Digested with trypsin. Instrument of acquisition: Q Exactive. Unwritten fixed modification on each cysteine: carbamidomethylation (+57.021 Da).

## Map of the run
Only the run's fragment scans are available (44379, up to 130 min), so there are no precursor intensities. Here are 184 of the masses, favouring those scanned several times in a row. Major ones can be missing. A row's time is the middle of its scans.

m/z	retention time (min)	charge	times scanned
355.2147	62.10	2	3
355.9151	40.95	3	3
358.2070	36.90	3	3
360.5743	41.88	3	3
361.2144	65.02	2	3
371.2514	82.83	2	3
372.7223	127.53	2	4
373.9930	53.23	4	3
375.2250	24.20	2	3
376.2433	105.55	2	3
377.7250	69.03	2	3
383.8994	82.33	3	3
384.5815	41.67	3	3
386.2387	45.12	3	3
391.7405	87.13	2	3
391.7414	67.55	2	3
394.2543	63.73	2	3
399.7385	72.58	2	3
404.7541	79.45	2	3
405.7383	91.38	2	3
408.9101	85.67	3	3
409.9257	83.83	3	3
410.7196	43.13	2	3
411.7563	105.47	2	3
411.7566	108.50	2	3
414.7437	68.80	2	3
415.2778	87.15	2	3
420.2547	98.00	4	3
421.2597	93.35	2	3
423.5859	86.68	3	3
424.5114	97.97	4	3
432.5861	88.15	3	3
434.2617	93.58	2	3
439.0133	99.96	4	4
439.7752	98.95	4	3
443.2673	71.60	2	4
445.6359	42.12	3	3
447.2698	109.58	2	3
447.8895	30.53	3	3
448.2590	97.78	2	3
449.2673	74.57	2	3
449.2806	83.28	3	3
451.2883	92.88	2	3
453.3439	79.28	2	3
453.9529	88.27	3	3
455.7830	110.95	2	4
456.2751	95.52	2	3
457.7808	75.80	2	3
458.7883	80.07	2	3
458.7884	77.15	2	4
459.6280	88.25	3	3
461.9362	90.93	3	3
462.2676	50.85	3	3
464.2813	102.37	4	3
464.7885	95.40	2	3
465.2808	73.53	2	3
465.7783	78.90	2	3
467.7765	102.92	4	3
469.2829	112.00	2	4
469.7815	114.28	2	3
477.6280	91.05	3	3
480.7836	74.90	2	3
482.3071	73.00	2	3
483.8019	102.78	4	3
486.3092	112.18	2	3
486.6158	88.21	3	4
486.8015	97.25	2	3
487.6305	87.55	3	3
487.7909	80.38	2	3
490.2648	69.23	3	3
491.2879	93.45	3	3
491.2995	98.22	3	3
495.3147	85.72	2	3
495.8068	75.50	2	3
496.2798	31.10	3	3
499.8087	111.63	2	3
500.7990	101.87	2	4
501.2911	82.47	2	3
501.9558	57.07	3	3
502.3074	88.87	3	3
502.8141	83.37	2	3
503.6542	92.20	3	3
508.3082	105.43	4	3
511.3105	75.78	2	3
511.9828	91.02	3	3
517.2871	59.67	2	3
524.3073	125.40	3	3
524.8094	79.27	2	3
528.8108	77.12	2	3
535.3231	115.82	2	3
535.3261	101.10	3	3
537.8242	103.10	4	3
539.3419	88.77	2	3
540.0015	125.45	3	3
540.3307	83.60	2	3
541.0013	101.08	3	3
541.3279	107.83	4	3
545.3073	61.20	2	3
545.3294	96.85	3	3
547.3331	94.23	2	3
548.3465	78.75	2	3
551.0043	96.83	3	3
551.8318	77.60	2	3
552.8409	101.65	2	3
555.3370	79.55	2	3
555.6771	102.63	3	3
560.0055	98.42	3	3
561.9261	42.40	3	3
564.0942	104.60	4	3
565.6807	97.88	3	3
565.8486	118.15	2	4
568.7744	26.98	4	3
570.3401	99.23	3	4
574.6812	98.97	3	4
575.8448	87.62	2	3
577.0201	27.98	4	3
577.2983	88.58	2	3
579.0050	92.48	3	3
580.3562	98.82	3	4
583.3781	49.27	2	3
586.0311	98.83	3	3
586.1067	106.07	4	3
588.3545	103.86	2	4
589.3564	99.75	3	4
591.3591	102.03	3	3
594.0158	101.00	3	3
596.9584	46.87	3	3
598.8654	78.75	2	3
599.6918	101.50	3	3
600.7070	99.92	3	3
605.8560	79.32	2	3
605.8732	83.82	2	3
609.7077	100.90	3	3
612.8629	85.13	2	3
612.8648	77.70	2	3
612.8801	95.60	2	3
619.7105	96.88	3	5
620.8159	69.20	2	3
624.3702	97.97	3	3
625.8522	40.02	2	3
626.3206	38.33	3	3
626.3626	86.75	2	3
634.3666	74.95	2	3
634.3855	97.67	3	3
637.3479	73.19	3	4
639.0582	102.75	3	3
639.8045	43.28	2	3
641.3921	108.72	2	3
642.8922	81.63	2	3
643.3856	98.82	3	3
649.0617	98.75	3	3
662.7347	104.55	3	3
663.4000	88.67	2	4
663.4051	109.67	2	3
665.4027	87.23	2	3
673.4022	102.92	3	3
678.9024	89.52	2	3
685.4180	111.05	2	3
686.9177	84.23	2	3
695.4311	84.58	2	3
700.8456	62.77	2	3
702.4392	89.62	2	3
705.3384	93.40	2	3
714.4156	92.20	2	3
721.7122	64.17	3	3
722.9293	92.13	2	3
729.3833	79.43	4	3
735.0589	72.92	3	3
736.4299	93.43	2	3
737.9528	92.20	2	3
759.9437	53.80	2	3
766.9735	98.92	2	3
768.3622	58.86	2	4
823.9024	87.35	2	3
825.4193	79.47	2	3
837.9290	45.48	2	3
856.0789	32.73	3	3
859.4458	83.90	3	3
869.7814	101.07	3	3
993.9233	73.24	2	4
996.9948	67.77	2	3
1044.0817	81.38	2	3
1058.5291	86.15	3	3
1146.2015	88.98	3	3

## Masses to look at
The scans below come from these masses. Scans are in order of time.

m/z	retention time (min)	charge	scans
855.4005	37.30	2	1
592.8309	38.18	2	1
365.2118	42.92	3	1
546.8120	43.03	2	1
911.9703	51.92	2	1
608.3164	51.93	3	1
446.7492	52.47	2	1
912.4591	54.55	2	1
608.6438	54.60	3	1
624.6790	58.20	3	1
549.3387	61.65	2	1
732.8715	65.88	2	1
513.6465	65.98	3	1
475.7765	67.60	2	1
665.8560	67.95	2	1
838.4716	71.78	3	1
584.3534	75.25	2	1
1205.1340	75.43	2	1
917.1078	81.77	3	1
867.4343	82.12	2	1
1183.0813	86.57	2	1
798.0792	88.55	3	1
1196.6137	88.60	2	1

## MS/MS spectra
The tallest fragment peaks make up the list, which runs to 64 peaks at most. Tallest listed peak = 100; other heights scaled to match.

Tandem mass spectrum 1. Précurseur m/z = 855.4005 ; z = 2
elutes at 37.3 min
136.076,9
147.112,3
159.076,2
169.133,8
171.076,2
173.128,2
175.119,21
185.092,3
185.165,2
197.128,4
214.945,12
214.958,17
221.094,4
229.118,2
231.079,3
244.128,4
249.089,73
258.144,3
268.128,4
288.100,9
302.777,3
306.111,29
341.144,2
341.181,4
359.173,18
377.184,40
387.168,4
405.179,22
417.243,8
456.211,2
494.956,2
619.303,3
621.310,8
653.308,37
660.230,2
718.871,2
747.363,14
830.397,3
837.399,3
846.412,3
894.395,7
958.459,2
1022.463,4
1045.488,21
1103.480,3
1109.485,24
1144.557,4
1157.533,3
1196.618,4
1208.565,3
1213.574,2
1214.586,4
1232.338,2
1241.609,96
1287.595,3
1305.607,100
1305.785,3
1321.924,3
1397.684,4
Candidate: M(+15.99)TGVPVSQM(+15.99)GASDIER
Probability correct: 0.99
Peak identities:
136.076,9 <?>
147.112,3 <?>
159.076,2 <int(TG)>
169.133,8 <int(VP-CO)>
171.076,2 <?>
173.128,2 <?>
175.119,21 <y1+>
185.092,3 <b2-CH4SO+>
185.165,2 <?>
197.128,4 <int(VP)>
214.945,12 <?>
214.958,17 <?>
221.094,4 <a2+>
229.118,2 <int(DI)>
231.079,3 <b2-H2O+>
244.128,4 <?>
249.089,73 <b2+>
258.144,3 <int(TGV)>
268.128,4 <?>
288.100,9 <b3-H2O+>
302.777,3 <?>
306.111,29 <b3+>
341.144,2 <?>
341.181,4 <b4-CH4SO+>
359.173,18 <?>
377.184,40 <a4+>
387.168,4 <b4-H2O+>
405.179,22 <b4+>
417.243,8 <y3+>
456.211,2 <?>
494.956,2 <?>
619.303,3 <y5+>
621.310,8 <y12-CH4SO++>
653.308,37 <y12++>
660.230,2 <?>
718.871,2 <?>
747.363,14 <y7+>
830.397,3 <y8-CH4SO+>
837.399,3 <?>
846.412,3 <?>
894.395,7 <y8+>
958.459,2 <y9-CH4SO+>
1022.463,4 <y9+>
1045.488,21 <y10-CH4SO+>
1103.480,3 <?>
1109.485,24 <y10+>
1144.557,4 <y11-CH4SO+>
1157.533,3 <?>
1196.618,4 <?>
1208.565,3 <y11+>
1213.574,2 <?>
1214.586,4 <?>
1232.338,2 <?>
1241.609,96 <y12-CH4SO+>
1287.595,3 <y12-H2O+>
1305.607,100 <y12+>
1305.785,3 <?>
1321.924,3 <?>
1397.684,4 <?>

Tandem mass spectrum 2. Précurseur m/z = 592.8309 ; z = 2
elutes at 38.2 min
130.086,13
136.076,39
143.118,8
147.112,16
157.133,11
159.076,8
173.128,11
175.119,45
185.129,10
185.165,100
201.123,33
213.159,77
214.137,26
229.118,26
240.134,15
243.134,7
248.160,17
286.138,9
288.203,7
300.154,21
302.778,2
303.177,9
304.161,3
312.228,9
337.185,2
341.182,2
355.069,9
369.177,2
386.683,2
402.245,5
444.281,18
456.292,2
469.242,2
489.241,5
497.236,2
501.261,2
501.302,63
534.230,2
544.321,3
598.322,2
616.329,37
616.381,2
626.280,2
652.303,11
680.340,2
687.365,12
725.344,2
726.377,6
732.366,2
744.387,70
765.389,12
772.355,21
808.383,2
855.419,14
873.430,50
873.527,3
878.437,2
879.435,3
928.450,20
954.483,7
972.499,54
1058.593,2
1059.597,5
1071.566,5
Candidate: LVVEGAN(+0.98)GPVTK
Probability correct: 0.99
Peak identities:
130.086,13 <y1-NH3+>
136.076,39 <?>
143.118,8 <?>
147.112,16 <y1+>
157.133,11 <?>
159.076,8 <?>
173.128,11 <int(VT-CO)>
175.119,45 <?>
185.129,10 <?>
185.165,100 <a2+>
201.123,33 <int(VT)>
213.159,77 <b2+>
214.137,26 <?>
229.118,26 <int(VE)>
240.134,15 <?>
243.134,7 <?>
248.160,17 <y2+>
286.138,9 <int(VEG)>
288.203,7 <?>
300.154,21 <y6-NH3++>
302.778,2 <?>
303.177,9 <?>
304.161,3 <?>
312.228,9 <b3+>
337.185,2 <?>
341.182,2 <?>
355.069,9 <?>
369.177,2 <int(N(+0.98)GPV)>
386.683,2 <?>
402.245,5 <?>
444.281,18 <y4+>
456.292,2 <?>
469.242,2 <?>
489.241,5 <?>
497.236,2 <?>
501.261,2 <?>
501.302,63 <y5+>
534.230,2 <?>
544.321,3 <?>
598.322,2 <y6-H2O+>
616.329,37 <y6+>
616.381,2 <?>
626.280,2 <?>
652.303,11 <?>
680.340,2 <?>
687.365,12 <y7+>
725.344,2 <?>
726.377,6 <y8-H2O+>
732.366,2 <?>
744.387,70 <y8+>
765.389,12 <?>
772.355,21 <?>
808.383,2 <?>
855.419,14 <y9-H2O+>
873.430,50 <y9+>
873.527,3 <?>
878.437,2 <?>
879.435,3 <?>
928.450,20 <?>
954.483,7 <y10-H2O+>
972.499,54 <y10+>
1058.593,2 <?>
1059.597,5 <?>
1071.566,5 <y11+>

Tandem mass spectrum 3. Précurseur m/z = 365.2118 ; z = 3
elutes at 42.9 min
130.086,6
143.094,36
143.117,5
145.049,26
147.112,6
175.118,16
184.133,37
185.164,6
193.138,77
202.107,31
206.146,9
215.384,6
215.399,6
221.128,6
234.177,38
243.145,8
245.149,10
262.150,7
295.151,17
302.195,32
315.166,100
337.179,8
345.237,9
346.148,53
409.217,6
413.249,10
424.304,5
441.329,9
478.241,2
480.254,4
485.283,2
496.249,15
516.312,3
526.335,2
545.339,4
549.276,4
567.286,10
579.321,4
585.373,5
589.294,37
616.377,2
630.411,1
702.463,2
Candidate: NKGIIASFSR via the M+1 peak
Probability correct: 0.90
Peak identities:
130.086,6 <?>
143.094,36 <?>
143.117,5 <?>
145.049,26 <?>
147.112,6 <?>
175.118,16 <y1+>
184.133,37 <?>
185.164,6 <?>
193.138,77 <?>
202.107,31 <?>
206.146,9 <?>
215.384,6 <?>
215.399,6 <?>
221.128,6 <?>
234.177,38 <?>
243.145,8 <b2+>
245.149,10 <?>
262.150,7 <y2+>
295.151,17 <?>
302.195,32 <?>
315.166,100 <?>
337.179,8 <?>
345.237,9 <?>
346.148,53 <?>
409.217,6 <y3+>
413.249,10 <b4+>
424.304,5 <?>
441.329,9 <?>
478.241,2 <y4-H2O+>
480.254,4 <?>
485.283,2 <?>
496.249,15 <y4+>
516.312,3 <?>
526.335,2 <b5+>
545.339,4 <?>
549.276,4 <y5-H2O+>
567.286,10 <y5+>
579.321,4 <?>
585.373,5 <?>
589.294,37 <?>
616.377,2 <?>
630.411,1 <?>
702.463,2 <?>

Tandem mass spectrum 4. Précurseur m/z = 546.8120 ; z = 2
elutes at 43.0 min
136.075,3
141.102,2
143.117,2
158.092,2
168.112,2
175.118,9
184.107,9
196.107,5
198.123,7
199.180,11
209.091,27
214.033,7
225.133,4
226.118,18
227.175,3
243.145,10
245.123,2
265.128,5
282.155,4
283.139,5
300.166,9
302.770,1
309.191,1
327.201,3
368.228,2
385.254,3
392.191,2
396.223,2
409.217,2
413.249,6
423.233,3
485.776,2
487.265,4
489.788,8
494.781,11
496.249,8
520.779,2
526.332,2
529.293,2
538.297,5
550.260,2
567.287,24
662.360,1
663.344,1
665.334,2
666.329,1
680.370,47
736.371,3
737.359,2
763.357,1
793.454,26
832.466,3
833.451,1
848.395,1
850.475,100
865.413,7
Candidate: NKGIIASFSR
Probability correct: 0.99
Peak identities:
136.075,3 <?>
141.102,2 <?>
143.117,2 <?>
158.092,2 <y1-NH3+>
168.112,2 <?>
175.118,9 <y1+>
184.107,9 <?>
196.107,5 <?>
198.123,7 <?>
199.180,11 <int(II-CO)>
209.091,27 <?>
214.033,7 <?>
225.133,4 <b2-H2O+>
226.118,18 <b2-NH3+>
227.175,3 <int(II)>
243.145,10 <b2+>
245.123,2 <y2-NH3+>
265.128,5 <?>
282.155,4 <b3-H2O+>
283.139,5 <b3-NH3+>
300.166,9 <b3+>
302.770,1 <?>
309.191,1 <?>
327.201,3 <?>
368.228,2 <?>
385.254,3 <a4+>
392.191,2 <y3-NH3+>
396.223,2 <b4-NH3+>
409.217,2 <y3+>
413.249,6 <b4+>
423.233,3 <?>
485.776,2 <?>
487.265,4 <?>
489.788,8 <y9++>
494.781,11 <?>
496.249,8 <y4+>
520.779,2 <?>
526.332,2 <b5+>
529.293,2 <?>
538.297,5 <precursor-NH3++>
550.260,2 <y5-NH3+>
567.287,24 <y5+>
662.360,1 <y6-H2O+>
663.344,1 <y6-NH3+>
665.334,2 <?>
666.329,1 <?>
680.370,47 <y6+>
736.371,3 <?>
737.359,2 <?>
763.357,1 <?>
793.454,26 <y7+>
832.466,3 <y8-H2O+>
833.451,1 <y8-NH3+>
848.395,1 <?>
850.475,100 <y8+>
865.413,7 <?>

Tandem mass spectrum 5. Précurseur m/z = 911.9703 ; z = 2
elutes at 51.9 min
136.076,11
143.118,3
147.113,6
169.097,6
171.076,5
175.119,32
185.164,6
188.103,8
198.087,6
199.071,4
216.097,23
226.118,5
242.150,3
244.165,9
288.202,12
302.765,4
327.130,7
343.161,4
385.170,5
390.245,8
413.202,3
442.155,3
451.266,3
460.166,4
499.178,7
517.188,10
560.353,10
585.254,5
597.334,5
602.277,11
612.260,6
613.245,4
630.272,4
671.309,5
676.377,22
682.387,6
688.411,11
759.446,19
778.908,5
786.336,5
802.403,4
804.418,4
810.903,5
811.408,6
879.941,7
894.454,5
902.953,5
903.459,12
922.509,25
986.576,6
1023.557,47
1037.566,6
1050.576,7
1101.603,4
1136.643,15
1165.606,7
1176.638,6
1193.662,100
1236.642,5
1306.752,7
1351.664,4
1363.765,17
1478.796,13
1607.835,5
Candidate: NTEDGIGLTYAQGLSKR
Probability correct: 0.99
Peak identities:
136.076,11 <imm. Y>
143.118,3 <?>
147.113,6 <?>
169.097,6 <?>
171.076,5 <?>
175.119,32 <y1+>
185.164,6 <?>
188.103,8 <a2+>
198.087,6 <b2-H2O+>
199.071,4 <b2-NH3+>
216.097,23 <b2+>
226.118,5 <?>
242.150,3 <?>
244.165,9 <?>
288.202,12 <?>
302.765,4 <?>
327.130,7 <b3-H2O+>
343.161,4 <int(DGIG)>
385.170,5 <?>
390.245,8 <y3+>
413.202,3 <?>
442.155,3 <b4-H2O+>
451.266,3 <?>
460.166,4 <b4+>
499.178,7 <b5-H2O+>
517.188,10 <b5+>
560.353,10 <y5+>
585.254,5 <?>
597.334,5 <y11++>
602.277,11 <a6+>
612.260,6 <b6-H2O+>
613.245,4 <b6-NH3+>
630.272,4 <b6+>
671.309,5 <?>
676.377,22 <?>
682.387,6 <y13++>
688.411,11 <y6+>
759.446,19 <y7+>
778.908,5 <?>
786.336,5 <?>
802.403,4 <?>
804.418,4 <y15++>
810.903,5 <?>
811.408,6 <?>
879.941,7 <?>
894.454,5 <?>
902.953,5 <precursor-H2O++>
903.459,12 <precursor-NH3++>
922.509,25 <y8+>
986.576,6 <?>
1023.557,47 <y9+>
1037.566,6 <?>
1050.576,7 <?>
1101.603,4 <?>
1136.643,15 <y10+>
1165.606,7 <?>
1176.638,6 <y11-NH3+>
1193.662,100 <y11+>
1236.642,5 <?>
1306.752,7 <y12+>
1351.664,4 <?>
1363.765,17 <y13+>
1478.796,13 <y14+>
1607.835,5 <y15+>

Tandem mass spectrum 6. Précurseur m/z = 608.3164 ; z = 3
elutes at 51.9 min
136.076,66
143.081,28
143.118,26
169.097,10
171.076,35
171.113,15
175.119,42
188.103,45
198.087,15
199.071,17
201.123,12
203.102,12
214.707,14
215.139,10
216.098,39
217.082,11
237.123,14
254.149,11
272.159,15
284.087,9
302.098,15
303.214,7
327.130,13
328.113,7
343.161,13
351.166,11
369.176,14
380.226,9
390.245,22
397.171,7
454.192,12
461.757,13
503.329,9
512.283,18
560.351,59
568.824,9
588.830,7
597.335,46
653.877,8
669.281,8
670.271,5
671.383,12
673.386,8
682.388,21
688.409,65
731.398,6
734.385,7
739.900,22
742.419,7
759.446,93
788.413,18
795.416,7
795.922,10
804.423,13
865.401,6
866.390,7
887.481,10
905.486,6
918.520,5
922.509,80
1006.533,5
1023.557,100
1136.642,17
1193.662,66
Same neutral mass as scan 5, in a different charge state and at about the same time. Shared peaks include that scan's y7+, y8+, y9+, y10+, y11+, y11++, y13++ and y15++.
Candidate: NTEDGIGLTYAQGLSKR
Probability correct: 0.99
Peak identities:
136.076,66 <imm. Y>
143.081,28 <?>
143.118,26 <int(GI-CO)>
169.097,10 <?>
171.076,35 <?>
171.113,15 <int(GI)>
175.119,42 <y1+>
188.103,45 <a2+>
198.087,15 <b2-H2O+>
199.071,17 <b2-NH3+>
201.123,12 <int(LS)>
203.102,12 <?>
214.707,14 <?>
215.139,10 <int(LT)>
216.098,39 <b2+>
217.082,11 <?>
237.123,14 <?>
254.149,11 <int(GLT-H2O)>
272.159,15 <int(GLT)>
284.087,9 <int(EDG-H2O)>
302.098,15 <int(EDG)>
303.214,7 <y2+>
327.130,13 <b3-H2O+>
328.113,7 <b3-NH3+>
343.161,13 <int(DGIG)>
351.166,11 <?>
369.176,14 <?>
380.226,9 <y7++>
390.245,22 <y3+>
397.171,7 <?>
454.192,12 <?>
461.757,13 <y8++>
503.329,9 <y4+>
512.283,18 <y9++>
560.351,59 <y5+>
568.824,9 <y10++>
588.830,7 <?>
597.335,46 <y11++>
653.877,8 <y12++>
669.281,8 <b7-H2O+>
670.271,5 <b7-NH3+>
671.383,12 <y6-NH3+>
673.386,8 <y13-H2O++>
682.388,21 <y13++>
688.409,65 <y6+>
731.398,6 <?>
734.385,7 <?>
739.900,22 <y14++>
742.419,7 <y7-NH3+>
759.446,93 <y7+>
788.413,18 <?>
795.416,7 <y15-H2O++>
795.922,10 <y15-H2O++ iso1>
804.423,13 <y15++>
865.401,6 <?>
866.390,7 <?>
887.481,10 <?>
905.486,6 <y8-NH3+>
918.520,5 <?>
922.509,80 <y8+>
1006.533,5 <y9-NH3+>
1023.557,100 <y9+>
1136.642,17 <y10+>
1193.662,66 <y11+>

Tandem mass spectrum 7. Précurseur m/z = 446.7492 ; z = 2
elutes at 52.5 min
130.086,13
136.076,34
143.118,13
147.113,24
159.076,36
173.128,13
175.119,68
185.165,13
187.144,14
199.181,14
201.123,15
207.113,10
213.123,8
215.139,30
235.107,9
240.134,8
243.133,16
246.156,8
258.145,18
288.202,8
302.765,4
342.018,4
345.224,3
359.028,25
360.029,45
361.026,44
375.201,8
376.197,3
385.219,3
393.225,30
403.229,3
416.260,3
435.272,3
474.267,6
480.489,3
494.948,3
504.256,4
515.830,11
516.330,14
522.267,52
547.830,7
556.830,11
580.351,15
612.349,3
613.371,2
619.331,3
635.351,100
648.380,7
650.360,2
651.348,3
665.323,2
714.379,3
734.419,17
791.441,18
Candidate: TGVLEFAR
Probability correct: 0.99
Peak identities:
130.086,13 <?>
136.076,34 <?>
143.118,13 <?>
147.113,24 <?>
159.076,36 <b2+>
173.128,13 <?>
175.119,68 <y1+>
185.165,13 <?>
187.144,14 <?>
199.181,14 <?>
201.123,15 <?>
207.113,10 <?>
213.123,8 <?>
215.139,30 <int(LE-CO)>
235.107,9 <?>
240.134,8 <b3-H2O+>
243.133,16 <int(LE)>
246.156,8 <y2+>
258.145,18 <b3+>
288.202,8 <?>
302.765,4 <?>
342.018,4 <?>
345.224,3 <?>
359.028,25 <?>
360.029,45 <?>
361.026,44 <?>
375.201,8 <?>
376.197,3 <y3-NH3+>
385.219,3 <?>
393.225,30 <y3+>
403.229,3 <?>
416.260,3 <?>
435.272,3 <?>
474.267,6 <?>
480.489,3 <?>
494.948,3 <?>
504.256,4 <y4-H2O+>
515.830,11 <?>
516.330,14 <?>
522.267,52 <y4+>
547.830,7 <?>
556.830,11 <?>
580.351,15 <?>
612.349,3 <?>
613.371,2 <?>
619.331,3 <?>
635.351,100 <y5+>
648.380,7 <?>
650.360,2 <?>
651.348,3 <?>
665.323,2 <?>
714.379,3 <?>
734.419,17 <y6+>
791.441,18 <y7+>

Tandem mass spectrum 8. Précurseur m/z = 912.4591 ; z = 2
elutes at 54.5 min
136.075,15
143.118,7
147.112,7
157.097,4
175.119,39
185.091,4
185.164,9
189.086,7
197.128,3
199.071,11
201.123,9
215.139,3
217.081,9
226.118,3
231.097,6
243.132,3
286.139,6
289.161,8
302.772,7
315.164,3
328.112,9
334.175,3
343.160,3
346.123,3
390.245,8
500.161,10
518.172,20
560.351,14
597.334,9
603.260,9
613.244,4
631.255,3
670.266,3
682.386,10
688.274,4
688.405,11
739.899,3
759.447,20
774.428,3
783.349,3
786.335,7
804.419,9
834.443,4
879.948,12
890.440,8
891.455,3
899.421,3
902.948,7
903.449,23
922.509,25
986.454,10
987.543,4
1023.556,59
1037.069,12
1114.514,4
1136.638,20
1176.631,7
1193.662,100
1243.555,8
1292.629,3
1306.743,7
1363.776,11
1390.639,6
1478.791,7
Against scan 6, the neutral mass is about 0.98 Da heavier. The peaks in common include scan 6's y8+, y9+, y10+, y11+, y11++, y13++, y14++ and y15++. Moved by the same mass: scan 6's b2+ to 217.081.
Candidate: N(+0.98)TEDGIGLTYAQGLSKR
Probability correct: 0.99
Peak identities:
136.075,15 <imm. Y>
143.118,7 <?>
147.112,7 <?>
157.097,4 <?>
175.119,39 <y1+>
185.091,4 <?>
185.164,9 <?>
189.086,7 <a2+>
197.128,3 <int(LT-H2O)>
199.071,11 <b2-H2O+>
201.123,9 <int(LS)>
215.139,3 <int(LT)>
217.081,9 <b2+>
226.118,3 <?>
231.097,6 <int(TE)>
243.132,3 <?>
286.139,6 <int(DGI)>
289.161,8 <?>
302.772,7 <?>
315.164,3 <?>
328.112,9 <b3-H2O+>
334.175,3 <?>
343.160,3 <int(DGIG)>
346.123,3 <b3+>
390.245,8 <y3+>
500.161,10 <b5-H2O+>
518.172,20 <b5+>
560.351,14 <y5+>
597.334,9 <y11++>
603.260,9 <a6+>
613.244,4 <b6-H2O+>
631.255,3 <b6+>
670.266,3 <b7-H2O+>
682.386,10 <y13++>
688.274,4 <b7+>
688.405,11 <y6+>
739.899,3 <y14++>
759.447,20 <y7+>
774.428,3 <?>
783.349,3 <b8-H2O+>
786.335,7 <?>
804.419,9 <y15++>
834.443,4 <?>
879.948,12 <?>
890.440,8 <?>
891.455,3 <?>
899.421,3 <?>
902.948,7 <?>
903.449,23 <precursor-H2O++>
922.509,25 <y8+>
986.454,10 <?>
987.543,4 <?>
1023.556,59 <y9+>
1037.069,12 <?>
1114.514,4 <?>
1136.638,20 <y10+>
1176.631,7 <y11-NH3+>
1193.662,100 <y11+>
1243.555,8 <?>
1292.629,3 <?>
1306.743,7 <y12+>
1363.776,11 <y13+>
1390.639,6 <?>
1478.791,7 <y14+>

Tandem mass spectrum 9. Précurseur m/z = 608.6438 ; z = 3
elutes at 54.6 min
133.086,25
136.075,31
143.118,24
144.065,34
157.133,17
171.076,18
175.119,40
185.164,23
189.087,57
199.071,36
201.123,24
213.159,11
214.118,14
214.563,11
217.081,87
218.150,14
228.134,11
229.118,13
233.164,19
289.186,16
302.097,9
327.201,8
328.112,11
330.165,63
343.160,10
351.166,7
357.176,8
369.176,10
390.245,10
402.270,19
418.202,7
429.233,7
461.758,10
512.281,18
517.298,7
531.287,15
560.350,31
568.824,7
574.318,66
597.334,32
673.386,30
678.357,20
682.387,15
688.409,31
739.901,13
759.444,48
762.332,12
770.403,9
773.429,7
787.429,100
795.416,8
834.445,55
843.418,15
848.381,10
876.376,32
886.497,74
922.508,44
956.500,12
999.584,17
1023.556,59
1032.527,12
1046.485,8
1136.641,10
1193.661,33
Same neutral mass as scan 8, at another charge and at about the same time. Recurring here: scan 8's y7+, y8+, y9+, y10+, y11+, y11++, y13++ and y14++.
Candidate: N(+0.98)TEDGIGLTYAQGLSKR
Probability correct: 0.90
Peak identities:
133.086,25 <?>
136.075,31 <imm. Y>
143.118,24 <?>
144.065,34 <?>
157.133,17 <?>
171.076,18 <?>
175.119,40 <y1+>
185.164,23 <?>
189.087,57 <a2+>
199.071,36 <b2-H2O+>
201.123,24 <int(LS)>
213.159,11 <?>
214.118,14 <?>
214.563,11 <?>
217.081,87 <b2+>
218.150,14 <?>
228.134,11 <int(GIG)>
229.118,13 <?>
233.164,19 <?>
289.186,16 <?>
302.097,9 <int(EDG)>
327.201,8 <?>
328.112,11 <b3-H2O+>
330.165,63 <?>
343.160,10 <int(DGIG)>
351.166,7 <?>
357.176,8 <?>
369.176,10 <?>
390.245,10 <y3+>
402.270,19 <?>
418.202,7 <?>
429.233,7 <?>
461.758,10 <y8++>
512.281,18 <y9++>
517.298,7 <?>
531.287,15 <?>
560.350,31 <y5+>
568.824,7 <y10++>
574.318,66 <?>
597.334,32 <y11++>
673.386,30 <y13-H2O++>
678.357,20 <?>
682.387,15 <y13++>
688.409,31 <y6+>
739.901,13 <y14++>
759.444,48 <y7+>
762.332,12 <?>
770.403,9 <?>
773.429,7 <?>
787.429,100 <?>
795.416,8 <y15-H2O++>
834.445,55 <?>
843.418,15 <?>
848.381,10 <?>
876.376,32 <?>
886.497,74 <?>
922.508,44 <y8+>
956.500,12 <?>
999.584,17 <?>
1023.556,59 <y9+>
1032.527,12 <?>
1046.485,8 <?>
1136.641,10 <y10+>
1193.661,33 <y11+>

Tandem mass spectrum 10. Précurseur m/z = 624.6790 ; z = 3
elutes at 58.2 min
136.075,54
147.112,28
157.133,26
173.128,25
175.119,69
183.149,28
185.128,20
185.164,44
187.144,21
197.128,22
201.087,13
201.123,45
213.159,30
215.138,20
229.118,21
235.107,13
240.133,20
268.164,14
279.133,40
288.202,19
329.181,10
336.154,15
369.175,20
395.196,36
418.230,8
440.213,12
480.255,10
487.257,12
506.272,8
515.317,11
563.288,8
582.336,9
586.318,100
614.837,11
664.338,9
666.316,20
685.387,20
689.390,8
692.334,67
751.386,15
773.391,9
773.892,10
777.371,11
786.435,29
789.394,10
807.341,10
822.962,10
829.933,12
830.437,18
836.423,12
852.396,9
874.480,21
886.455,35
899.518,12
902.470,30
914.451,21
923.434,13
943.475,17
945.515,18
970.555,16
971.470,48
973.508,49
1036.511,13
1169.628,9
Candidate: FRTTGEPIAITVPAAEAK
Probability correct: 0.99
Peak identities:
136.075,54 <?>
147.112,28 <y1+>
157.133,26 <?>
173.128,25 <?>
175.119,69 <?>
183.149,28 <?>
185.128,20 <?>
185.164,44 <?>
187.144,21 <?>
197.128,22 <?>
201.087,13 <?>
201.123,45 <y2-NH3+>
213.159,30 <?>
215.138,20 <?>
229.118,21 <?>
235.107,13 <?>
240.133,20 <int(PAA)>
268.164,14 <int(VPA)>
279.133,40 <?>
288.202,19 <?>
329.181,10 <y3-H2O+>
336.154,15 <?>
369.175,20 <int(PAAE)>
395.196,36 <b7++>
418.230,8 <y4+>
440.213,12 <int(PAAEA)>
480.255,10 <?>
487.257,12 <b9++>
506.272,8 <b4+>
515.317,11 <?>
563.288,8 <b5+>
582.336,9 <y12-NH3++>
586.318,100 <y6+>
614.837,11 <?>
664.338,9 <a6+>
666.316,20 <?>
685.387,20 <y7+>
689.390,8 <?>
692.334,67 <b6+>
751.386,15 <?>
773.391,9 <?>
773.892,10 <?>
777.371,11 <?>
786.435,29 <y8+>
789.394,10 <b7+>
807.341,10 <?>
822.962,10 <?>
829.933,12 <?>
830.437,18 <?>
836.423,12 <?>
852.396,9 <?>
874.480,21 <a8+>
886.455,35 <?>
899.518,12 <y9+>
902.470,30 <b8+>
914.451,21 <?>
923.434,13 <?>
943.475,17 <?>
945.515,18 <a9+>
970.555,16 <y10+>
971.470,48 <?>
973.508,49 <b9+>
1036.511,13 <?>
1169.628,9 <b11-H2O+>

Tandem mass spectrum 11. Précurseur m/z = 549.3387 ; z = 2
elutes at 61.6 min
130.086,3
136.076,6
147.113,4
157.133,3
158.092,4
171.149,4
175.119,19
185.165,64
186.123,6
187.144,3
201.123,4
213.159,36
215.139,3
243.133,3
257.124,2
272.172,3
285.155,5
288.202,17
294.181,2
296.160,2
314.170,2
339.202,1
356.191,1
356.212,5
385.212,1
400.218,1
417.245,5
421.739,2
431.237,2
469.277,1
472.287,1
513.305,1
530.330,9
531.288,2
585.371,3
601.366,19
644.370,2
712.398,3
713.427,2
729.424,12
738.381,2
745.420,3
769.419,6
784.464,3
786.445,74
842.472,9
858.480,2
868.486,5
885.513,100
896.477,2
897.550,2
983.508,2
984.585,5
Candidate: LVVGQALELR
Probability correct: 0.99
Peak identities:
130.086,3 <?>
136.076,6 <?>
147.113,4 <?>
157.133,3 <?>
158.092,4 <y1-NH3+>
171.149,4 <?>
175.119,19 <y1+>
185.165,64 <a2+>
186.123,6 <?>
187.144,3 <?>
201.123,4 <?>
213.159,36 <b2+>
215.139,3 <int(LE-CO)>
243.133,3 <int(LE)>
257.124,2 <int(GQA)>
272.172,3 <?>
285.155,5 <int(VGQ)>
288.202,17 <y2+>
294.181,2 <?>
296.160,2 <int(ALE-H2O)>
314.170,2 <int(ALE)>
339.202,1 <?>
356.191,1 <int(VGQA)>
356.212,5 <y6-H2O++>
385.212,1 <y7-NH3++>
400.218,1 <y3-NH3+>
417.245,5 <y3+>
421.739,2 <?>
431.237,2 <?>
469.277,1 <?>
472.287,1 <?>
513.305,1 <y4-NH3+>
530.330,9 <y4+>
531.288,2 <?>
585.371,3 <?>
601.366,19 <y5+>
644.370,2 <?>
712.398,3 <y6-NH3+>
713.427,2 <?>
729.424,12 <y6+>
738.381,2 <?>
745.420,3 <?>
769.419,6 <y7-NH3+>
784.464,3 <?>
786.445,74 <y7+>
842.472,9 <?>
858.480,2 <?>
868.486,5 <y8-NH3+>
885.513,100 <y8+>
896.477,2 <?>
897.550,2 <?>
983.508,2 <?>
984.585,5 <y9+>

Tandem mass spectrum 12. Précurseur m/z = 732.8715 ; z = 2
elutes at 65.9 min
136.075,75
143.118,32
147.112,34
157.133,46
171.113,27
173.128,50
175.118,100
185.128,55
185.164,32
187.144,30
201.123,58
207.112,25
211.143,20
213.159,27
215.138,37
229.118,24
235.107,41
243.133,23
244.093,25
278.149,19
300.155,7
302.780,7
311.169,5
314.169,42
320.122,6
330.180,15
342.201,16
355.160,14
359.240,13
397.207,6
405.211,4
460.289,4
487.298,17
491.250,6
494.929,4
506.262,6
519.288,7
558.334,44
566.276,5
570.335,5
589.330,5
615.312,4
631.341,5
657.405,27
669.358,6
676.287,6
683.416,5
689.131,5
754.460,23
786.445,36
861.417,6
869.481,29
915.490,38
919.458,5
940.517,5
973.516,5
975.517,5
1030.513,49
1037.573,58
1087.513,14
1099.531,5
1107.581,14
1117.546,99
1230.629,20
Candidate: FSLSDEEVAQLAR
Probability correct: 0.99
Peak identities:
136.075,75 <?>
143.118,32 <?>
147.112,34 <?>
157.133,46 <?>
171.113,27 <?>
173.128,50 <?>
175.118,100 <y1+>
185.128,55 <?>
185.164,32 <?>
187.144,30 <?>
201.123,58 <?>
207.112,25 <a2+>
211.143,20 <?>
213.159,27 <?>
215.138,37 <?>
229.118,24 <?>
235.107,41 <b2+>
243.133,23 <?>
244.093,25 <?>
278.149,19 <?>
300.155,7 <int(EVA)>
302.780,7 <?>
311.169,5 <?>
314.169,42 <?>
320.122,6 <?>
330.180,15 <b3-H2O+>
342.201,16 <?>
355.160,14 <?>
359.240,13 <y3+>
397.207,6 <?>
405.211,4 <?>
460.289,4 <?>
487.298,17 <y4+>
491.250,6 <?>
494.929,4 <?>
506.262,6 <?>
519.288,7 <?>
558.334,44 <y5+>
566.276,5 <?>
570.335,5 <?>
589.330,5 <?>
615.312,4 <?>
631.341,5 <?>
657.405,27 <y6+>
669.358,6 <?>
676.287,6 <?>
683.416,5 <?>
689.131,5 <?>
754.460,23 <?>
786.445,36 <y7+>
861.417,6 <?>
869.481,29 <?>
915.490,38 <y8+>
919.458,5 <?>
940.517,5 <?>
973.516,5 <?>
975.517,5 <?>
1030.513,49 <y9+>
1037.573,58 <?>
1087.513,14 <?>
1099.531,5 <y10-H2O+>
1107.581,14 <?>
1117.546,99 <y10+>
1230.629,20 <y11+>

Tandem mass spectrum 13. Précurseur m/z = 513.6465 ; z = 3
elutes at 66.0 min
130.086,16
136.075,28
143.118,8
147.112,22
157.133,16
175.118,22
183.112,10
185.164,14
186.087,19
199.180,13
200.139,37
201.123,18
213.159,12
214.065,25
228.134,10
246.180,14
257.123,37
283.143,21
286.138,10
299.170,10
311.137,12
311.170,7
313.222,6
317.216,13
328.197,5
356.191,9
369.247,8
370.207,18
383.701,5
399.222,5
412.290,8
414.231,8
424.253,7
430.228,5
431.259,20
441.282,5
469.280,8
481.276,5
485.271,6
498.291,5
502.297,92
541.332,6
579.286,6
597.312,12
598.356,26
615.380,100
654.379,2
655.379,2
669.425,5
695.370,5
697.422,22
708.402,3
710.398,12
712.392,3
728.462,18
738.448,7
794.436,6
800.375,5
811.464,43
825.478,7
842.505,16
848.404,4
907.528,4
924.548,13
Candidate: AKLVEGVNILANAVK
Probability correct: 0.99
Peak identities:
130.086,16 <y1-NH3+>
136.075,28 <?>
143.118,8 <?>
147.112,22 <y1+>
157.133,16 <?>
175.118,22 <?>
183.112,10 <b2-NH3+>
185.164,14 <int(LV-CO)>
186.087,19 <int(AN)>
199.180,13 <?>
200.139,37 <b2+>
201.123,18 <?>
213.159,12 <int(LV)>
214.065,25 <?>
228.134,10 <int(NI)>
246.180,14 <y2+>
257.123,37 <int(ANA)>
283.143,21 <?>
286.138,10 <int(VEG)>
299.170,10 <int(LAN)>
311.137,12 <?>
311.170,7 <?>
313.222,6 <b3+>
317.216,13 <y3+>
328.197,5 <?>
356.191,9 <int(ANAV)>
369.247,8 <?>
370.207,18 <int(LANA)>
383.701,5 <?>
399.222,5 <int(LVEG)>
412.290,8 <b4+>
414.231,8 <y4-NH3+>
424.253,7 <?>
430.228,5 <?>
431.259,20 <y4+>
441.282,5 <?>
469.280,8 <?>
481.276,5 <?>
485.271,6 <y5-NH3+>
498.291,5 <?>
502.297,92 <y5+>
541.332,6 <b5+>
579.286,6 <?>
597.312,12 <?>
598.356,26 <b6+>
615.380,100 <y6+>
654.379,2 <?>
655.379,2 <?>
669.425,5 <a7+>
695.370,5 <?>
697.422,22 <b7+>
708.402,3 <?>
710.398,12 <?>
712.392,3 <?>
728.462,18 <y7+>
738.448,7 <?>
794.436,6 <b8-NH3+>
800.375,5 <?>
811.464,43 <b8+>
825.478,7 <y8-NH3+>
842.505,16 <y8+>
848.404,4 <?>
907.528,4 <b9-NH3+>
924.548,13 <b9+>

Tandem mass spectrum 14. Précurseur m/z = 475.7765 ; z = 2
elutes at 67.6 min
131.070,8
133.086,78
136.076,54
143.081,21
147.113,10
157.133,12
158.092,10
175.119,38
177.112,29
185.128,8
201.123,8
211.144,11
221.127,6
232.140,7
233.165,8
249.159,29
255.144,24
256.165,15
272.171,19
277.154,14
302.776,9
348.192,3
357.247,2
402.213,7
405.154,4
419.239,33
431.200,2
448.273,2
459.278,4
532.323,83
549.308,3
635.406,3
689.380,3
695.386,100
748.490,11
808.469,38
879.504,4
Candidate: AALYLFPR
Probability correct: 0.99
Peak identities:
131.070,8 <?>
133.086,78 <?>
136.076,54 <imm. Y>
143.081,21 <b2+>
147.113,10 <?>
157.133,12 <int(AL-CO)>
158.092,10 <y1-NH3+>
175.119,38 <y1+>
177.112,29 <?>
185.128,8 <int(AL)>
201.123,8 <?>
211.144,11 <?>
221.127,6 <?>
232.140,7 <?>
233.165,8 <?>
249.159,29 <int(LY-CO)>
255.144,24 <y2-NH3+>
256.165,15 <b3+>
272.171,19 <y2+>
277.154,14 <int(LY)>
302.776,9 <?>
348.192,3 <int(ALY)>
357.247,2 <?>
402.213,7 <y3-NH3+>
405.154,4 <?>
419.239,33 <y3+>
431.200,2 <?>
448.273,2 <?>
459.278,4 <?>
532.323,83 <?>
549.308,3 <?>
635.406,3 <?>
689.380,3 <?>
695.386,100 <y5+>
748.490,11 <?>
808.469,38 <y6+>
879.504,4 <y7+>

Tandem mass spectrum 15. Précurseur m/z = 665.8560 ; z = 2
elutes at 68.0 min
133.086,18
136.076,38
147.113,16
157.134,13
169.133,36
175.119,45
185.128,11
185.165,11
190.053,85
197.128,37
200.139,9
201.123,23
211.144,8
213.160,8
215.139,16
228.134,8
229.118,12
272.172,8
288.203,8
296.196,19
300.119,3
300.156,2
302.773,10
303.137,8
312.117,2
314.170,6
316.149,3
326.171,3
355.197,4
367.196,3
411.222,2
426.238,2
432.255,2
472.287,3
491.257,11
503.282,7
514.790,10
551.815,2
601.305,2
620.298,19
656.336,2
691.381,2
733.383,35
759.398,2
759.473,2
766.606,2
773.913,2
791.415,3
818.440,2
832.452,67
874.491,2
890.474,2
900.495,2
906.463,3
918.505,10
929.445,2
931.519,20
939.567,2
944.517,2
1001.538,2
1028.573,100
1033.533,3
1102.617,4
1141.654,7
Candidate: (+42.01)-M(+15.99)IPVVIEQTSR
Probability correct: 0.99
Peak identities:
133.086,18 <?>
136.076,38 <?>
147.113,16 <?>
157.134,13 <?>
169.133,36 <int(PV-CO)>
175.119,45 <y1+>
185.128,11 <?>
185.165,11 <int(VI-CO)>
190.053,85 <b1+>
197.128,37 <int(PV)>
200.139,9 <?>
201.123,23 <?>
211.144,8 <int(IP)>
213.160,8 <int(VI)>
215.139,16 <?>
228.134,8 <?>
229.118,12 <?>
272.172,8 <?>
288.203,8 <?>
296.196,19 <int(PVV)>
300.119,3 <?>
300.156,2 <?>
302.773,10 <?>
303.137,8 <b2+>
312.117,2 <?>
314.170,6 <?>
316.149,3 <?>
326.171,3 <?>
355.197,4 <?>
367.196,3 <y6++>
411.222,2 <?>
426.238,2 <?>
432.255,2 <?>
472.287,3 <?>
491.257,11 <y4+>
503.282,7 <?>
514.790,10 <y9++>
551.815,2 <?>
601.305,2 <?>
620.298,19 <y5+>
656.336,2 <?>
691.381,2 <?>
733.383,35 <y6+>
759.398,2 <?>
759.473,2 <?>
766.606,2 <?>
773.913,2 <?>
791.415,3 <?>
818.440,2 <?>
832.452,67 <y7+>
874.491,2 <?>
890.474,2 <?>
900.495,2 <?>
906.463,3 <?>
918.505,10 <?>
929.445,2 <?>
931.519,20 <y8+>
939.567,2 <?>
944.517,2 <?>
1001.538,2 <?>
1028.573,100 <y9+>
1033.533,3 <?>
1102.617,4 <?>
1141.654,7 <y10+>

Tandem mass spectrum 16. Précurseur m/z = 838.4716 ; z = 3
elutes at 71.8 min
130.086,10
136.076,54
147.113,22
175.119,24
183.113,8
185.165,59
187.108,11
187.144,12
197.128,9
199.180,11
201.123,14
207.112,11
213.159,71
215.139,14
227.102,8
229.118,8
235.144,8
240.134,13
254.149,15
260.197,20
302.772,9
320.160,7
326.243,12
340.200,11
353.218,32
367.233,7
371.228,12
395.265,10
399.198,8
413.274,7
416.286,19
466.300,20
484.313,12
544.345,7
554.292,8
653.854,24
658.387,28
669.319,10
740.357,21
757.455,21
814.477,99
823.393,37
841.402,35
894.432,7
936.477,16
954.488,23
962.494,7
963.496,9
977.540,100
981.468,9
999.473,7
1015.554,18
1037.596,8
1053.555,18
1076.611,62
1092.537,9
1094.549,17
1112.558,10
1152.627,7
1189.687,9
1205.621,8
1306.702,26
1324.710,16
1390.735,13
Candidate: VIISAPGGKDVDATIVYGVNQGVLK
Probability correct: 0.99
Peak identities:
130.086,10 <y1-NH3+>
136.076,54 <imm. Y>
147.113,22 <y1+>
175.119,24 <?>
183.113,8 <int(IS-H2O)>
185.165,59 <a2+>
187.108,11 <?>
187.144,12 <int(TI-CO)>
197.128,9 <int(TI-H2O)>
199.180,11 <?>
201.123,14 <int(IS)>
207.112,11 <?>
213.159,71 <b2+>
215.139,14 <int(TI)>
227.102,8 <?>
229.118,8 <?>
235.144,8 <?>
240.134,13 <?>
254.149,15 <?>
260.197,20 <y2+>
302.772,9 <?>
320.160,7 <int(VYG)>
326.243,12 <b3+>
340.200,11 <int(PGGK)>
353.218,32 <?>
367.233,7 <?>
371.228,12 <?>
395.265,10 <b4-H2O+>
399.198,8 <int(GVNQ)>
413.274,7 <b4+>
416.286,19 <y4+>
466.300,20 <b5-H2O+>
484.313,12 <b5+>
544.345,7 <y5+>
554.292,8 <int(PGGKDV)>
653.854,24 <b14-H2O++>
658.387,28 <y6+>
669.319,10 <?>
740.357,21 <?>
757.455,21 <y7+>
814.477,99 <y8+>
823.393,37 <?>
841.402,35 <?>
894.432,7 <?>
936.477,16 <?>
954.488,23 <?>
962.494,7 <?>
963.496,9 <?>
977.540,100 <y9+>
981.468,9 <?>
999.473,7 <?>
1015.554,18 <y20++>
1037.596,8 <b11+>
1053.555,18 <?>
1076.611,62 <y10+>
1092.537,9 <?>
1094.549,17 <?>
1112.558,10 <?>
1152.627,7 <b12+>
1189.687,9 <y11+>
1205.621,8 <?>
1306.702,26 <b14-H2O+>
1324.710,16 <b14+>
1390.735,13 <?>

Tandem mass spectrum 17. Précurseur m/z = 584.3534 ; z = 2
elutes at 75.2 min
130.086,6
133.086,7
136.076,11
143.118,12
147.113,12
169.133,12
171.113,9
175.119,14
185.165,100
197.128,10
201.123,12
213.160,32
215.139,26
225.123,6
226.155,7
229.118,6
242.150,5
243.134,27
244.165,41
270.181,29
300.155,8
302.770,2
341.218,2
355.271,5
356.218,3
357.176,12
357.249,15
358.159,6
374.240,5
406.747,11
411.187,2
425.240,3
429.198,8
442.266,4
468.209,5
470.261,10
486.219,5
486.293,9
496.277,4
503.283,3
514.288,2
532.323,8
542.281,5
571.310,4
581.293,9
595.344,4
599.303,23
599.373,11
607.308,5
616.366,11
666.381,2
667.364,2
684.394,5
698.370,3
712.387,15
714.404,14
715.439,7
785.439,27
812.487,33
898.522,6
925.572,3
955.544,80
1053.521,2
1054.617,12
Candidate: IVGLADIELPK
Probability correct: 0.99
Peak identities:
130.086,6 <y1-NH3+>
133.086,7 <?>
136.076,11 <?>
143.118,12 <int(GL-CO)>
147.113,12 <y1+>
169.133,12 <?>
171.113,9 <int(GL)>
175.119,14 <?>
185.165,100 <a2+>
197.128,10 <?>
201.123,12 <int(DI-CO)>
213.160,32 <b2+>
215.139,26 <int(IE-CO)>
225.123,6 <int(IE-H2O)>
226.155,7 <y2-H2O+>
229.118,6 <int(DI)>
242.150,5 <int(GLA)>
243.134,27 <int(IE)>
244.165,41 <y2+>
270.181,29 <b3+>
300.155,8 <int(LAD)>
302.770,2 <?>
341.218,2 <int(VGLA)>
355.271,5 <?>
356.218,3 <int(IEL)>
357.176,12 <int(GLAD)>
357.249,15 <y3+>
358.159,6 <int(DIE)>
374.240,5 <?>
406.747,11 <?>
411.187,2 <?>
425.240,3 <?>
429.198,8 <int(ADIE)>
442.266,4 <?>
468.209,5 <?>
470.261,10 <?>
486.219,5 <?>
486.293,9 <y4+>
496.277,4 <?>
503.283,3 <?>
514.288,2 <?>
532.323,8 <?>
542.281,5 <?>
571.310,4 <?>
581.293,9 <?>
595.344,4 <?>
599.303,23 <?>
599.373,11 <y5+>
607.308,5 <?>
616.366,11 <?>
666.381,2 <?>
667.364,2 <?>
684.394,5 <?>
698.370,3 <?>
712.387,15 <?>
714.404,14 <y6+>
715.439,7 <?>
785.439,27 <y7+>
812.487,33 <?>
898.522,6 <y8+>
925.572,3 <?>
955.544,80 <y9+>
1053.521,2 <?>
1054.617,12 <y10+>

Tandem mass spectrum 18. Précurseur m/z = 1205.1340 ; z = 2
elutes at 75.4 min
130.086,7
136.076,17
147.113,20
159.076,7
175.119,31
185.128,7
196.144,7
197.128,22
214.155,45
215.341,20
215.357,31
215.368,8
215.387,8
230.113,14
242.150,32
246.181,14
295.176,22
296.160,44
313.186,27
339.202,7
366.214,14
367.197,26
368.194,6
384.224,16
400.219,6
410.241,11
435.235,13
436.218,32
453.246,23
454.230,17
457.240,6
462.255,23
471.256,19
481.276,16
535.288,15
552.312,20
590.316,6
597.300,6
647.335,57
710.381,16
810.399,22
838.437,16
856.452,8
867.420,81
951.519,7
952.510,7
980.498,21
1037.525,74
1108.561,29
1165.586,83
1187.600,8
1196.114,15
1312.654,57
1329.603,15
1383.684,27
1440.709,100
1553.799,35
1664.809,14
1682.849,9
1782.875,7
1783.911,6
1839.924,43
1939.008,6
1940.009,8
Candidate: QIAASVGTQLGAFGAGLGYGQSEVK
Probability correct: 0.90
Peak identities:
130.086,7 <y1-NH3+>
136.076,17 <imm. Y>
147.113,20 <y1+>
159.076,7 <int(AS)>
175.119,31 <?>
185.128,7 <int(IA)>
196.144,7 <?>
197.128,22 <?>
214.155,45 <a2+>
215.341,20 <?>
215.357,31 <?>
215.368,8 <?>
215.387,8 <?>
230.113,14 <int(TQ)>
242.150,32 <b2+>
246.181,14 <y2+>
295.176,22 <b3-H2O+>
296.160,44 <b3-NH3+>
313.186,27 <b3+>
339.202,7 <?>
366.214,14 <b4-H2O+>
367.197,26 <b4-NH3+>
368.194,6 <?>
384.224,16 <b4+>
400.219,6 <int(GTQL)>
410.241,11 <?>
435.235,13 <?>
436.218,32 <?>
453.246,23 <b5-H2O+>
454.230,17 <b5-NH3+>
457.240,6 <?>
462.255,23 <y4+>
471.256,19 <b5+>
481.276,16 <?>
535.288,15 <?>
552.312,20 <b6-H2O+>
590.316,6 <y5+>
597.300,6 <?>
647.335,57 <y6+>
710.381,16 <b8-H2O+>
810.399,22 <y7+>
838.437,16 <b9-H2O+>
856.452,8 <b9+>
867.420,81 <y8+>
951.519,7 <b10-H2O+>
952.510,7 <b10-NH3+>
980.498,21 <y9+>
1037.525,74 <y10+>
1108.561,29 <y11+>
1165.586,83 <y12+>
1187.600,8 <?>
1196.114,15 <precursor-H2O++>
1312.654,57 <y13+>
1329.603,15 <?>
1383.684,27 <y14+>
1440.709,100 <y15+>
1553.799,35 <y16+>
1664.809,14 <?>
1682.849,9 <?>
1782.875,7 <?>
1783.911,6 <?>
1839.924,43 <y19+>
1939.008,6 <?>
1940.009,8 <?>

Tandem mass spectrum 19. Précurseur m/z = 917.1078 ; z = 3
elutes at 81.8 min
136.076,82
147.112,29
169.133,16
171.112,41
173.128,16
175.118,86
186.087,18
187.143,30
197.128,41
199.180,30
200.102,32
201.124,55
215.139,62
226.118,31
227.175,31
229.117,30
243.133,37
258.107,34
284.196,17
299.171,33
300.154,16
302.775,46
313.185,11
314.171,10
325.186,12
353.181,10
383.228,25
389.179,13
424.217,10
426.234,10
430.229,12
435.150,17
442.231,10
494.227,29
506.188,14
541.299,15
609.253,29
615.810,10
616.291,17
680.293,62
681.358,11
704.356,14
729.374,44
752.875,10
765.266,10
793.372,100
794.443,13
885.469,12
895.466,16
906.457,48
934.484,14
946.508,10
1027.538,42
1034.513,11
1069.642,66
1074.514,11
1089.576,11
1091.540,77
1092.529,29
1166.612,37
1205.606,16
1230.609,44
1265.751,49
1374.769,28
Candidate: EIAQVGTISAN(+0.98)SDEEIGQIIADAM(+15.99)EK
Probability correct: 0.75
Runners-up: EIAQVGTISANSDEEIGQ(+0.98)IIADAM(+15.99)EK, probability 0.05; EIAQVGTISANSDEEIGQIIADAM(+15.99)EK via the M+1 peak, probability 0.05
Peak identities, taking the likeliest candidate:
136.076,82 <?>
147.112,29 <y1+>
169.133,16 <?>
171.112,41 <?>
173.128,16 <?>
175.118,86 <?>
186.087,18 <?>
187.143,30 <?>
197.128,41 <?>
199.180,30 <?>
200.102,32 <?>
201.124,55 <?>
215.139,62 <a2+>
226.118,31 <?>
227.175,31 <?>
229.117,30 <?>
243.133,37 <b2+>
258.107,34 <int(ADA)>
284.196,17 <?>
299.171,33 <int(AQV)>
300.154,16 <int(EIG)>
302.775,46 <?>
313.185,11 <int(IAQ)>
314.171,10 <b3+>
325.186,12 <?>
353.181,10 <?>
383.228,25 <?>
389.179,13 <?>
424.217,10 <b4-H2O+>
426.234,10 <?>
430.229,12 <y4-CH4SO+>
435.150,17 <?>
442.231,10 <b4+>
494.227,29 <y4+>
506.188,14 <?>
541.299,15 <b5+>
609.253,29 <y5+>
615.810,10 <?>
616.291,17 <y6-CH4SO+>
680.293,62 <y6+>
681.358,11 <b7-H2O+>
704.356,14 <?>
729.374,44 <y7-CH4SO+>
752.875,10 <?>
765.266,10 <?>
793.372,100 <y7+>
794.443,13 <b8-H2O+>
885.469,12 <?>
895.466,16 <?>
906.457,48 <y8+>
934.484,14 <?>
946.508,10 <?>
1027.538,42 <y10-CH4SO+>
1034.513,11 <y9+>
1069.642,66 <?>
1074.514,11 <y10-NH3+>
1089.576,11 <?>
1091.540,77 <y10+>
1092.529,29 <?>
1166.612,37 <?>
1205.606,16 <?>
1230.609,44 <?>
1265.751,49 <?>
1374.769,28 <?>

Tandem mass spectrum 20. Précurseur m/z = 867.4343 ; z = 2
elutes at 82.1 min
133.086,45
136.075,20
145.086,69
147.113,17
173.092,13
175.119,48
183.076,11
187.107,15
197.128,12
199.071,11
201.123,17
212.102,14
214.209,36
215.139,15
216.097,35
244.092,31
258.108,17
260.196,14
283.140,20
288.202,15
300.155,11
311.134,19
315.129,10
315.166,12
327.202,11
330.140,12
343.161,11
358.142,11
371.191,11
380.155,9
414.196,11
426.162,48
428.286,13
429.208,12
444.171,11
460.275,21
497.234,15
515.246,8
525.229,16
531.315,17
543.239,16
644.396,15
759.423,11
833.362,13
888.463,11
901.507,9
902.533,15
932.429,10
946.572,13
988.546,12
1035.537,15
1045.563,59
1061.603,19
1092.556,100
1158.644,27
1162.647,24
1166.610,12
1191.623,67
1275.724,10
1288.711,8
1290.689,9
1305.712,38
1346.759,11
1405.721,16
Candidate: EAGADVVGFEDLAAEIK
Probability correct: 0.99
Peak identities:
133.086,45 <?>
136.075,20 <?>
145.086,69 <?>
147.113,17 <y1+>
173.092,13 <a2+>
175.119,48 <?>
183.076,11 <b2-H2O+>
187.107,15 <?>
197.128,12 <?>
199.071,11 <?>
201.123,17 <?>
212.102,14 <?>
214.209,36 <?>
215.139,15 <?>
216.097,35 <?>
244.092,31 <int(GAD)>
258.108,17 <b3+>
260.196,14 <y2+>
283.140,20 <?>
288.202,15 <?>
300.155,11 <int(DLA)>
311.134,19 <b4-H2O+>
315.129,10 <int(AGAD)>
315.166,12 <?>
327.202,11 <?>
330.140,12 <?>
343.161,11 <int(GADV)>
358.142,11 <?>
371.191,11 <int(DVVG)>
380.155,9 <?>
414.196,11 <?>
426.162,48 <b5-H2O+>
428.286,13 <?>
429.208,12 <?>
444.171,11 <b5+>
460.275,21 <y4+>
497.234,15 <?>
515.246,8 <a6+>
525.229,16 <b6-H2O+>
531.315,17 <y5+>
543.239,16 <b6+>
644.396,15 <y6+>
759.423,11 <y7+>
833.362,13 <?>
888.463,11 <y8+>
901.507,9 <?>
902.533,15 <?>
932.429,10 <?>
946.572,13 <?>
988.546,12 <?>
1035.537,15 <y9+>
1045.563,59 <?>
1061.603,19 <?>
1092.556,100 <y10+>
1158.644,27 <?>
1162.647,24 <?>
1166.610,12 <?>
1191.623,67 <y11+>
1275.724,10 <?>
1288.711,8 <?>
1290.689,9 <y12+>
1305.712,38 <?>
1346.759,11 <?>
1405.721,16 <y13+>

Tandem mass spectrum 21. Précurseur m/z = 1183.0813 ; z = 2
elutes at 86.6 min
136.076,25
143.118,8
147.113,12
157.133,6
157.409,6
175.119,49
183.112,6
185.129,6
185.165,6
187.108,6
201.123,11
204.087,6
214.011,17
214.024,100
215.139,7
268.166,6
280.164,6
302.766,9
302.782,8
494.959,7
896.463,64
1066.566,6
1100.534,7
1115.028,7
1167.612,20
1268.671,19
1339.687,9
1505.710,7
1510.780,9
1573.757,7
Candidate: LAACFLDSM(+15.99)ATTGLPSFGYGIR via the M+1 peak
Probability correct: 0.90
Peak identities:
136.076,25 <imm. Y>
143.118,8 <?>
147.113,12 <?>
157.133,6 <a2+>
157.409,6 <?>
175.119,49 <y1+>
183.112,6 <?>
185.129,6 <b2+>
185.165,6 <?>
187.108,6 <?>
201.123,11 <?>
204.087,6 <?>
214.011,17 <?>
214.024,100 <?>
215.139,7 <?>
268.166,6 <int(GLP)>
280.164,6 <?>
302.766,9 <?>
302.782,8 <?>
494.959,7 <?>
896.463,64 <y8+>
1066.566,6 <y10+>
1100.534,7 <?>
1115.028,7 <?>
1167.612,20 <y11+>
1268.671,19 <y12+>
1339.687,9 <y13+>
1505.710,7 <?>
1510.780,9 <?>
1573.757,7 <y15+>

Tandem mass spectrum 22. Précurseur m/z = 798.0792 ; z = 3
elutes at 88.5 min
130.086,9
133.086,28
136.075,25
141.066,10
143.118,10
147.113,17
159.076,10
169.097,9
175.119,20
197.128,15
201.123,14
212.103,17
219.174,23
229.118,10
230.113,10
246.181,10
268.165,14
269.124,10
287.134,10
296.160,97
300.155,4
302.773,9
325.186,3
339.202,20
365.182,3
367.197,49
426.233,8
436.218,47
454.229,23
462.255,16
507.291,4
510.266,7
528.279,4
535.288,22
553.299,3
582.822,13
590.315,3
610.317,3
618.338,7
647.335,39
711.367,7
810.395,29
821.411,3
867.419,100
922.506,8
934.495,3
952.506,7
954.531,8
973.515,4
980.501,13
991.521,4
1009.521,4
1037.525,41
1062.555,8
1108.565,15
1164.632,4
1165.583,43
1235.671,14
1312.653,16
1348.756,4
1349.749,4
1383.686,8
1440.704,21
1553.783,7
Against scan 18, this peptide measures about 17.04 Da lighter. Recurring here: scan 18's y9+, y10+, y11+, y12+, y13+, y14+, y15+ and y16+. Moved by the same mass: that scan's b5+ to 454.229.
Candidate: (-17.03)-QIAASVGTQLGAFGAGLGYGQSEVK
Probability correct: 0.99
Peak identities:
130.086,9 <y1-NH3+>
133.086,28 <?>
136.075,25 <imm. Y>
141.066,10 <int(AS-H2O)>
143.118,10 <?>
147.113,17 <y1+>
159.076,10 <int(AS)>
169.097,9 <?>
175.119,20 <?>
197.128,15 <a2+>
201.123,14 <int(EV-CO)>
212.103,17 <int(TQ-H2O)>
219.174,23 <?>
229.118,10 <int(EV)>
230.113,10 <int(TQ)>
246.181,10 <y2+>
268.165,14 <a3+>
269.124,10 <int(GTQ-H2O)>
287.134,10 <int(GTQ)>
296.160,97 <b3+>
300.155,4 <?>
302.773,9 <?>
325.186,3 <?>
339.202,20 <a4+>
365.182,3 <?>
367.197,49 <b4+>
426.233,8 <a5+>
436.218,47 <b5-H2O+>
454.229,23 <b5+>
462.255,16 <y4+>
507.291,4 <?>
510.266,7 <y10-H2O++>
528.279,4 <?>
535.288,22 <b6-H2O+>
553.299,3 <b6+>
582.822,13 <?>
590.315,3 <y5+>
610.317,3 <b7+>
618.338,7 <?>
647.335,39 <y6+>
711.367,7 <b8+>
810.395,29 <y7+>
821.411,3 <b9-H2O+>
867.419,100 <y8+>
922.506,8 <?>
934.495,3 <b10-H2O+>
952.506,7 <b10+>
954.531,8 <?>
973.515,4 <?>
980.501,13 <y9+>
991.521,4 <b11-H2O+>
1009.521,4 <b11+>
1037.525,41 <y10+>
1062.555,8 <b12-H2O+>
1108.565,15 <y11+>
1164.632,4 <?>
1165.583,43 <y12+>
1235.671,14 <?>
1312.653,16 <y13+>
1348.756,4 <?>
1349.749,4 <?>
1383.686,8 <y14+>
1440.704,21 <y15+>
1553.783,7 <y16+>

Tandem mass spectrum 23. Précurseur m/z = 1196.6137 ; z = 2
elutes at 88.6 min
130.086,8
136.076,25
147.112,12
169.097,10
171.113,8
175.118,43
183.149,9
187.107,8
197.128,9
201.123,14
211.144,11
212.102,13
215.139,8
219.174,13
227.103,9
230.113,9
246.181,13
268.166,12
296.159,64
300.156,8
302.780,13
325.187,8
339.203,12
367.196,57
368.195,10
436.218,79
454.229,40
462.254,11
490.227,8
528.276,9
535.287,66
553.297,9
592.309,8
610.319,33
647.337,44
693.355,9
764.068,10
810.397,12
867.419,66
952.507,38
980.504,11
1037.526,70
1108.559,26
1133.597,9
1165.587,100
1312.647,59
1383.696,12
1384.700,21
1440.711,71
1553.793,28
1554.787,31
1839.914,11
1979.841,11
The same neutral mass as scan 22, at another charge and at about the same time. The peaks in common include that scan's y9+, y10+, y11+, y12+, y13+, y14+, y15+ and y16+.
Candidate: (-17.03)-QIAASVGTQLGAFGAGLGYGQSEVK
Probability correct: 0.99
Peak identities:
130.086,8 <y1-NH3+>
136.076,25 <imm. Y>
147.112,12 <y1+>
169.097,10 <int(SV-H2O)>
171.113,8 <int(LG)>
175.118,43 <?>
183.149,9 <?>
187.107,8 <int(SV)>
197.128,9 <a2+>
201.123,14 <?>
211.144,11 <?>
212.102,13 <int(TQ-H2O)>
215.139,8 <?>
219.174,13 <?>
227.103,9 <?>
230.113,9 <int(TQ)>
246.181,13 <y2+>
268.166,12 <a3+>
296.159,64 <b3+>
300.156,8 <?>
302.780,13 <?>
325.187,8 <?>
339.203,12 <a4+>
367.196,57 <b4+>
368.195,10 <?>
436.218,79 <b5-H2O+>
454.229,40 <b5+>
462.254,11 <y4+>
490.227,8 <?>
528.276,9 <?>
535.287,66 <b6-H2O+>
553.297,9 <b6+>
592.309,8 <b7-H2O+>
610.319,33 <b7+>
647.337,44 <y6+>
693.355,9 <b8-H2O+>
764.068,10 <?>
810.397,12 <y7+>
867.419,66 <y8+>
952.507,38 <b10+>
980.504,11 <y9+>
1037.526,70 <y10+>
1108.559,26 <y11+>
1133.597,9 <?>
1165.587,100 <y12+>
1312.647,59 <y13+>
1383.696,12 <y14+>
1384.700,21 <?>
1440.711,71 <y15+>
1553.793,28 <y16+>
1554.787,31 <y16+ iso1>
1839.914,11 <y19+>
1979.841,11 <?>

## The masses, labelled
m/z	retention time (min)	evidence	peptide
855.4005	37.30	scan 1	M(+15.99)TGVPVSQM(+15.99)GASDIER
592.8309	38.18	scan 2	LVVEGAN(+0.98)GPVTK
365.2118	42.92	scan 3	NKGIIASFSR via the M+1 peak
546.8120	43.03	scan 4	NKGIIASFSR
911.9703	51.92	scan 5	NTEDGIGLTYAQGLSKR
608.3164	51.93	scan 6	NTEDGIGLTYAQGLSKR
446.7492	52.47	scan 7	TGVLEFAR
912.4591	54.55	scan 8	N(+0.98)TEDGIGLTYAQGLSKR
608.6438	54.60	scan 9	N(+0.98)TEDGIGLTYAQGLSKR
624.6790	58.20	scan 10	FRTTGEPIAITVPAAEAK
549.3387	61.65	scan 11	LVVGQALELR
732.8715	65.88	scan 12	FSLSDEEVAQLAR
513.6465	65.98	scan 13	AKLVEGVNILANAVK
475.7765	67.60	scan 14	AALYLFPR
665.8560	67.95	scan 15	(+42.01)-M(+15.99)IPVVIEQTSR
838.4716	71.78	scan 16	VIISAPGGKDVDATIVYGVNQGVLK
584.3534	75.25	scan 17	IVGLADIELPK
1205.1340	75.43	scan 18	QIAASVGTQLGAFGAGLGYGQSEVK
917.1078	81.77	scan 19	EIAQVGTISAN(+0.98)SDEEIGQIIADAM(+15.99)EK (uncertain)
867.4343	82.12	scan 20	EAGADVVGFEDLAAEIK
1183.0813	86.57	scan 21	LAACFLDSM(+15.99)ATTGLPSFGYGIR via the M+1 peak
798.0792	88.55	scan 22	(-17.03)-QIAASVGTQLGAFGAGLGYGQSEVK
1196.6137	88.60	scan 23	(-17.03)-QIAASVGTQLGAFGAGLGYGQSEVK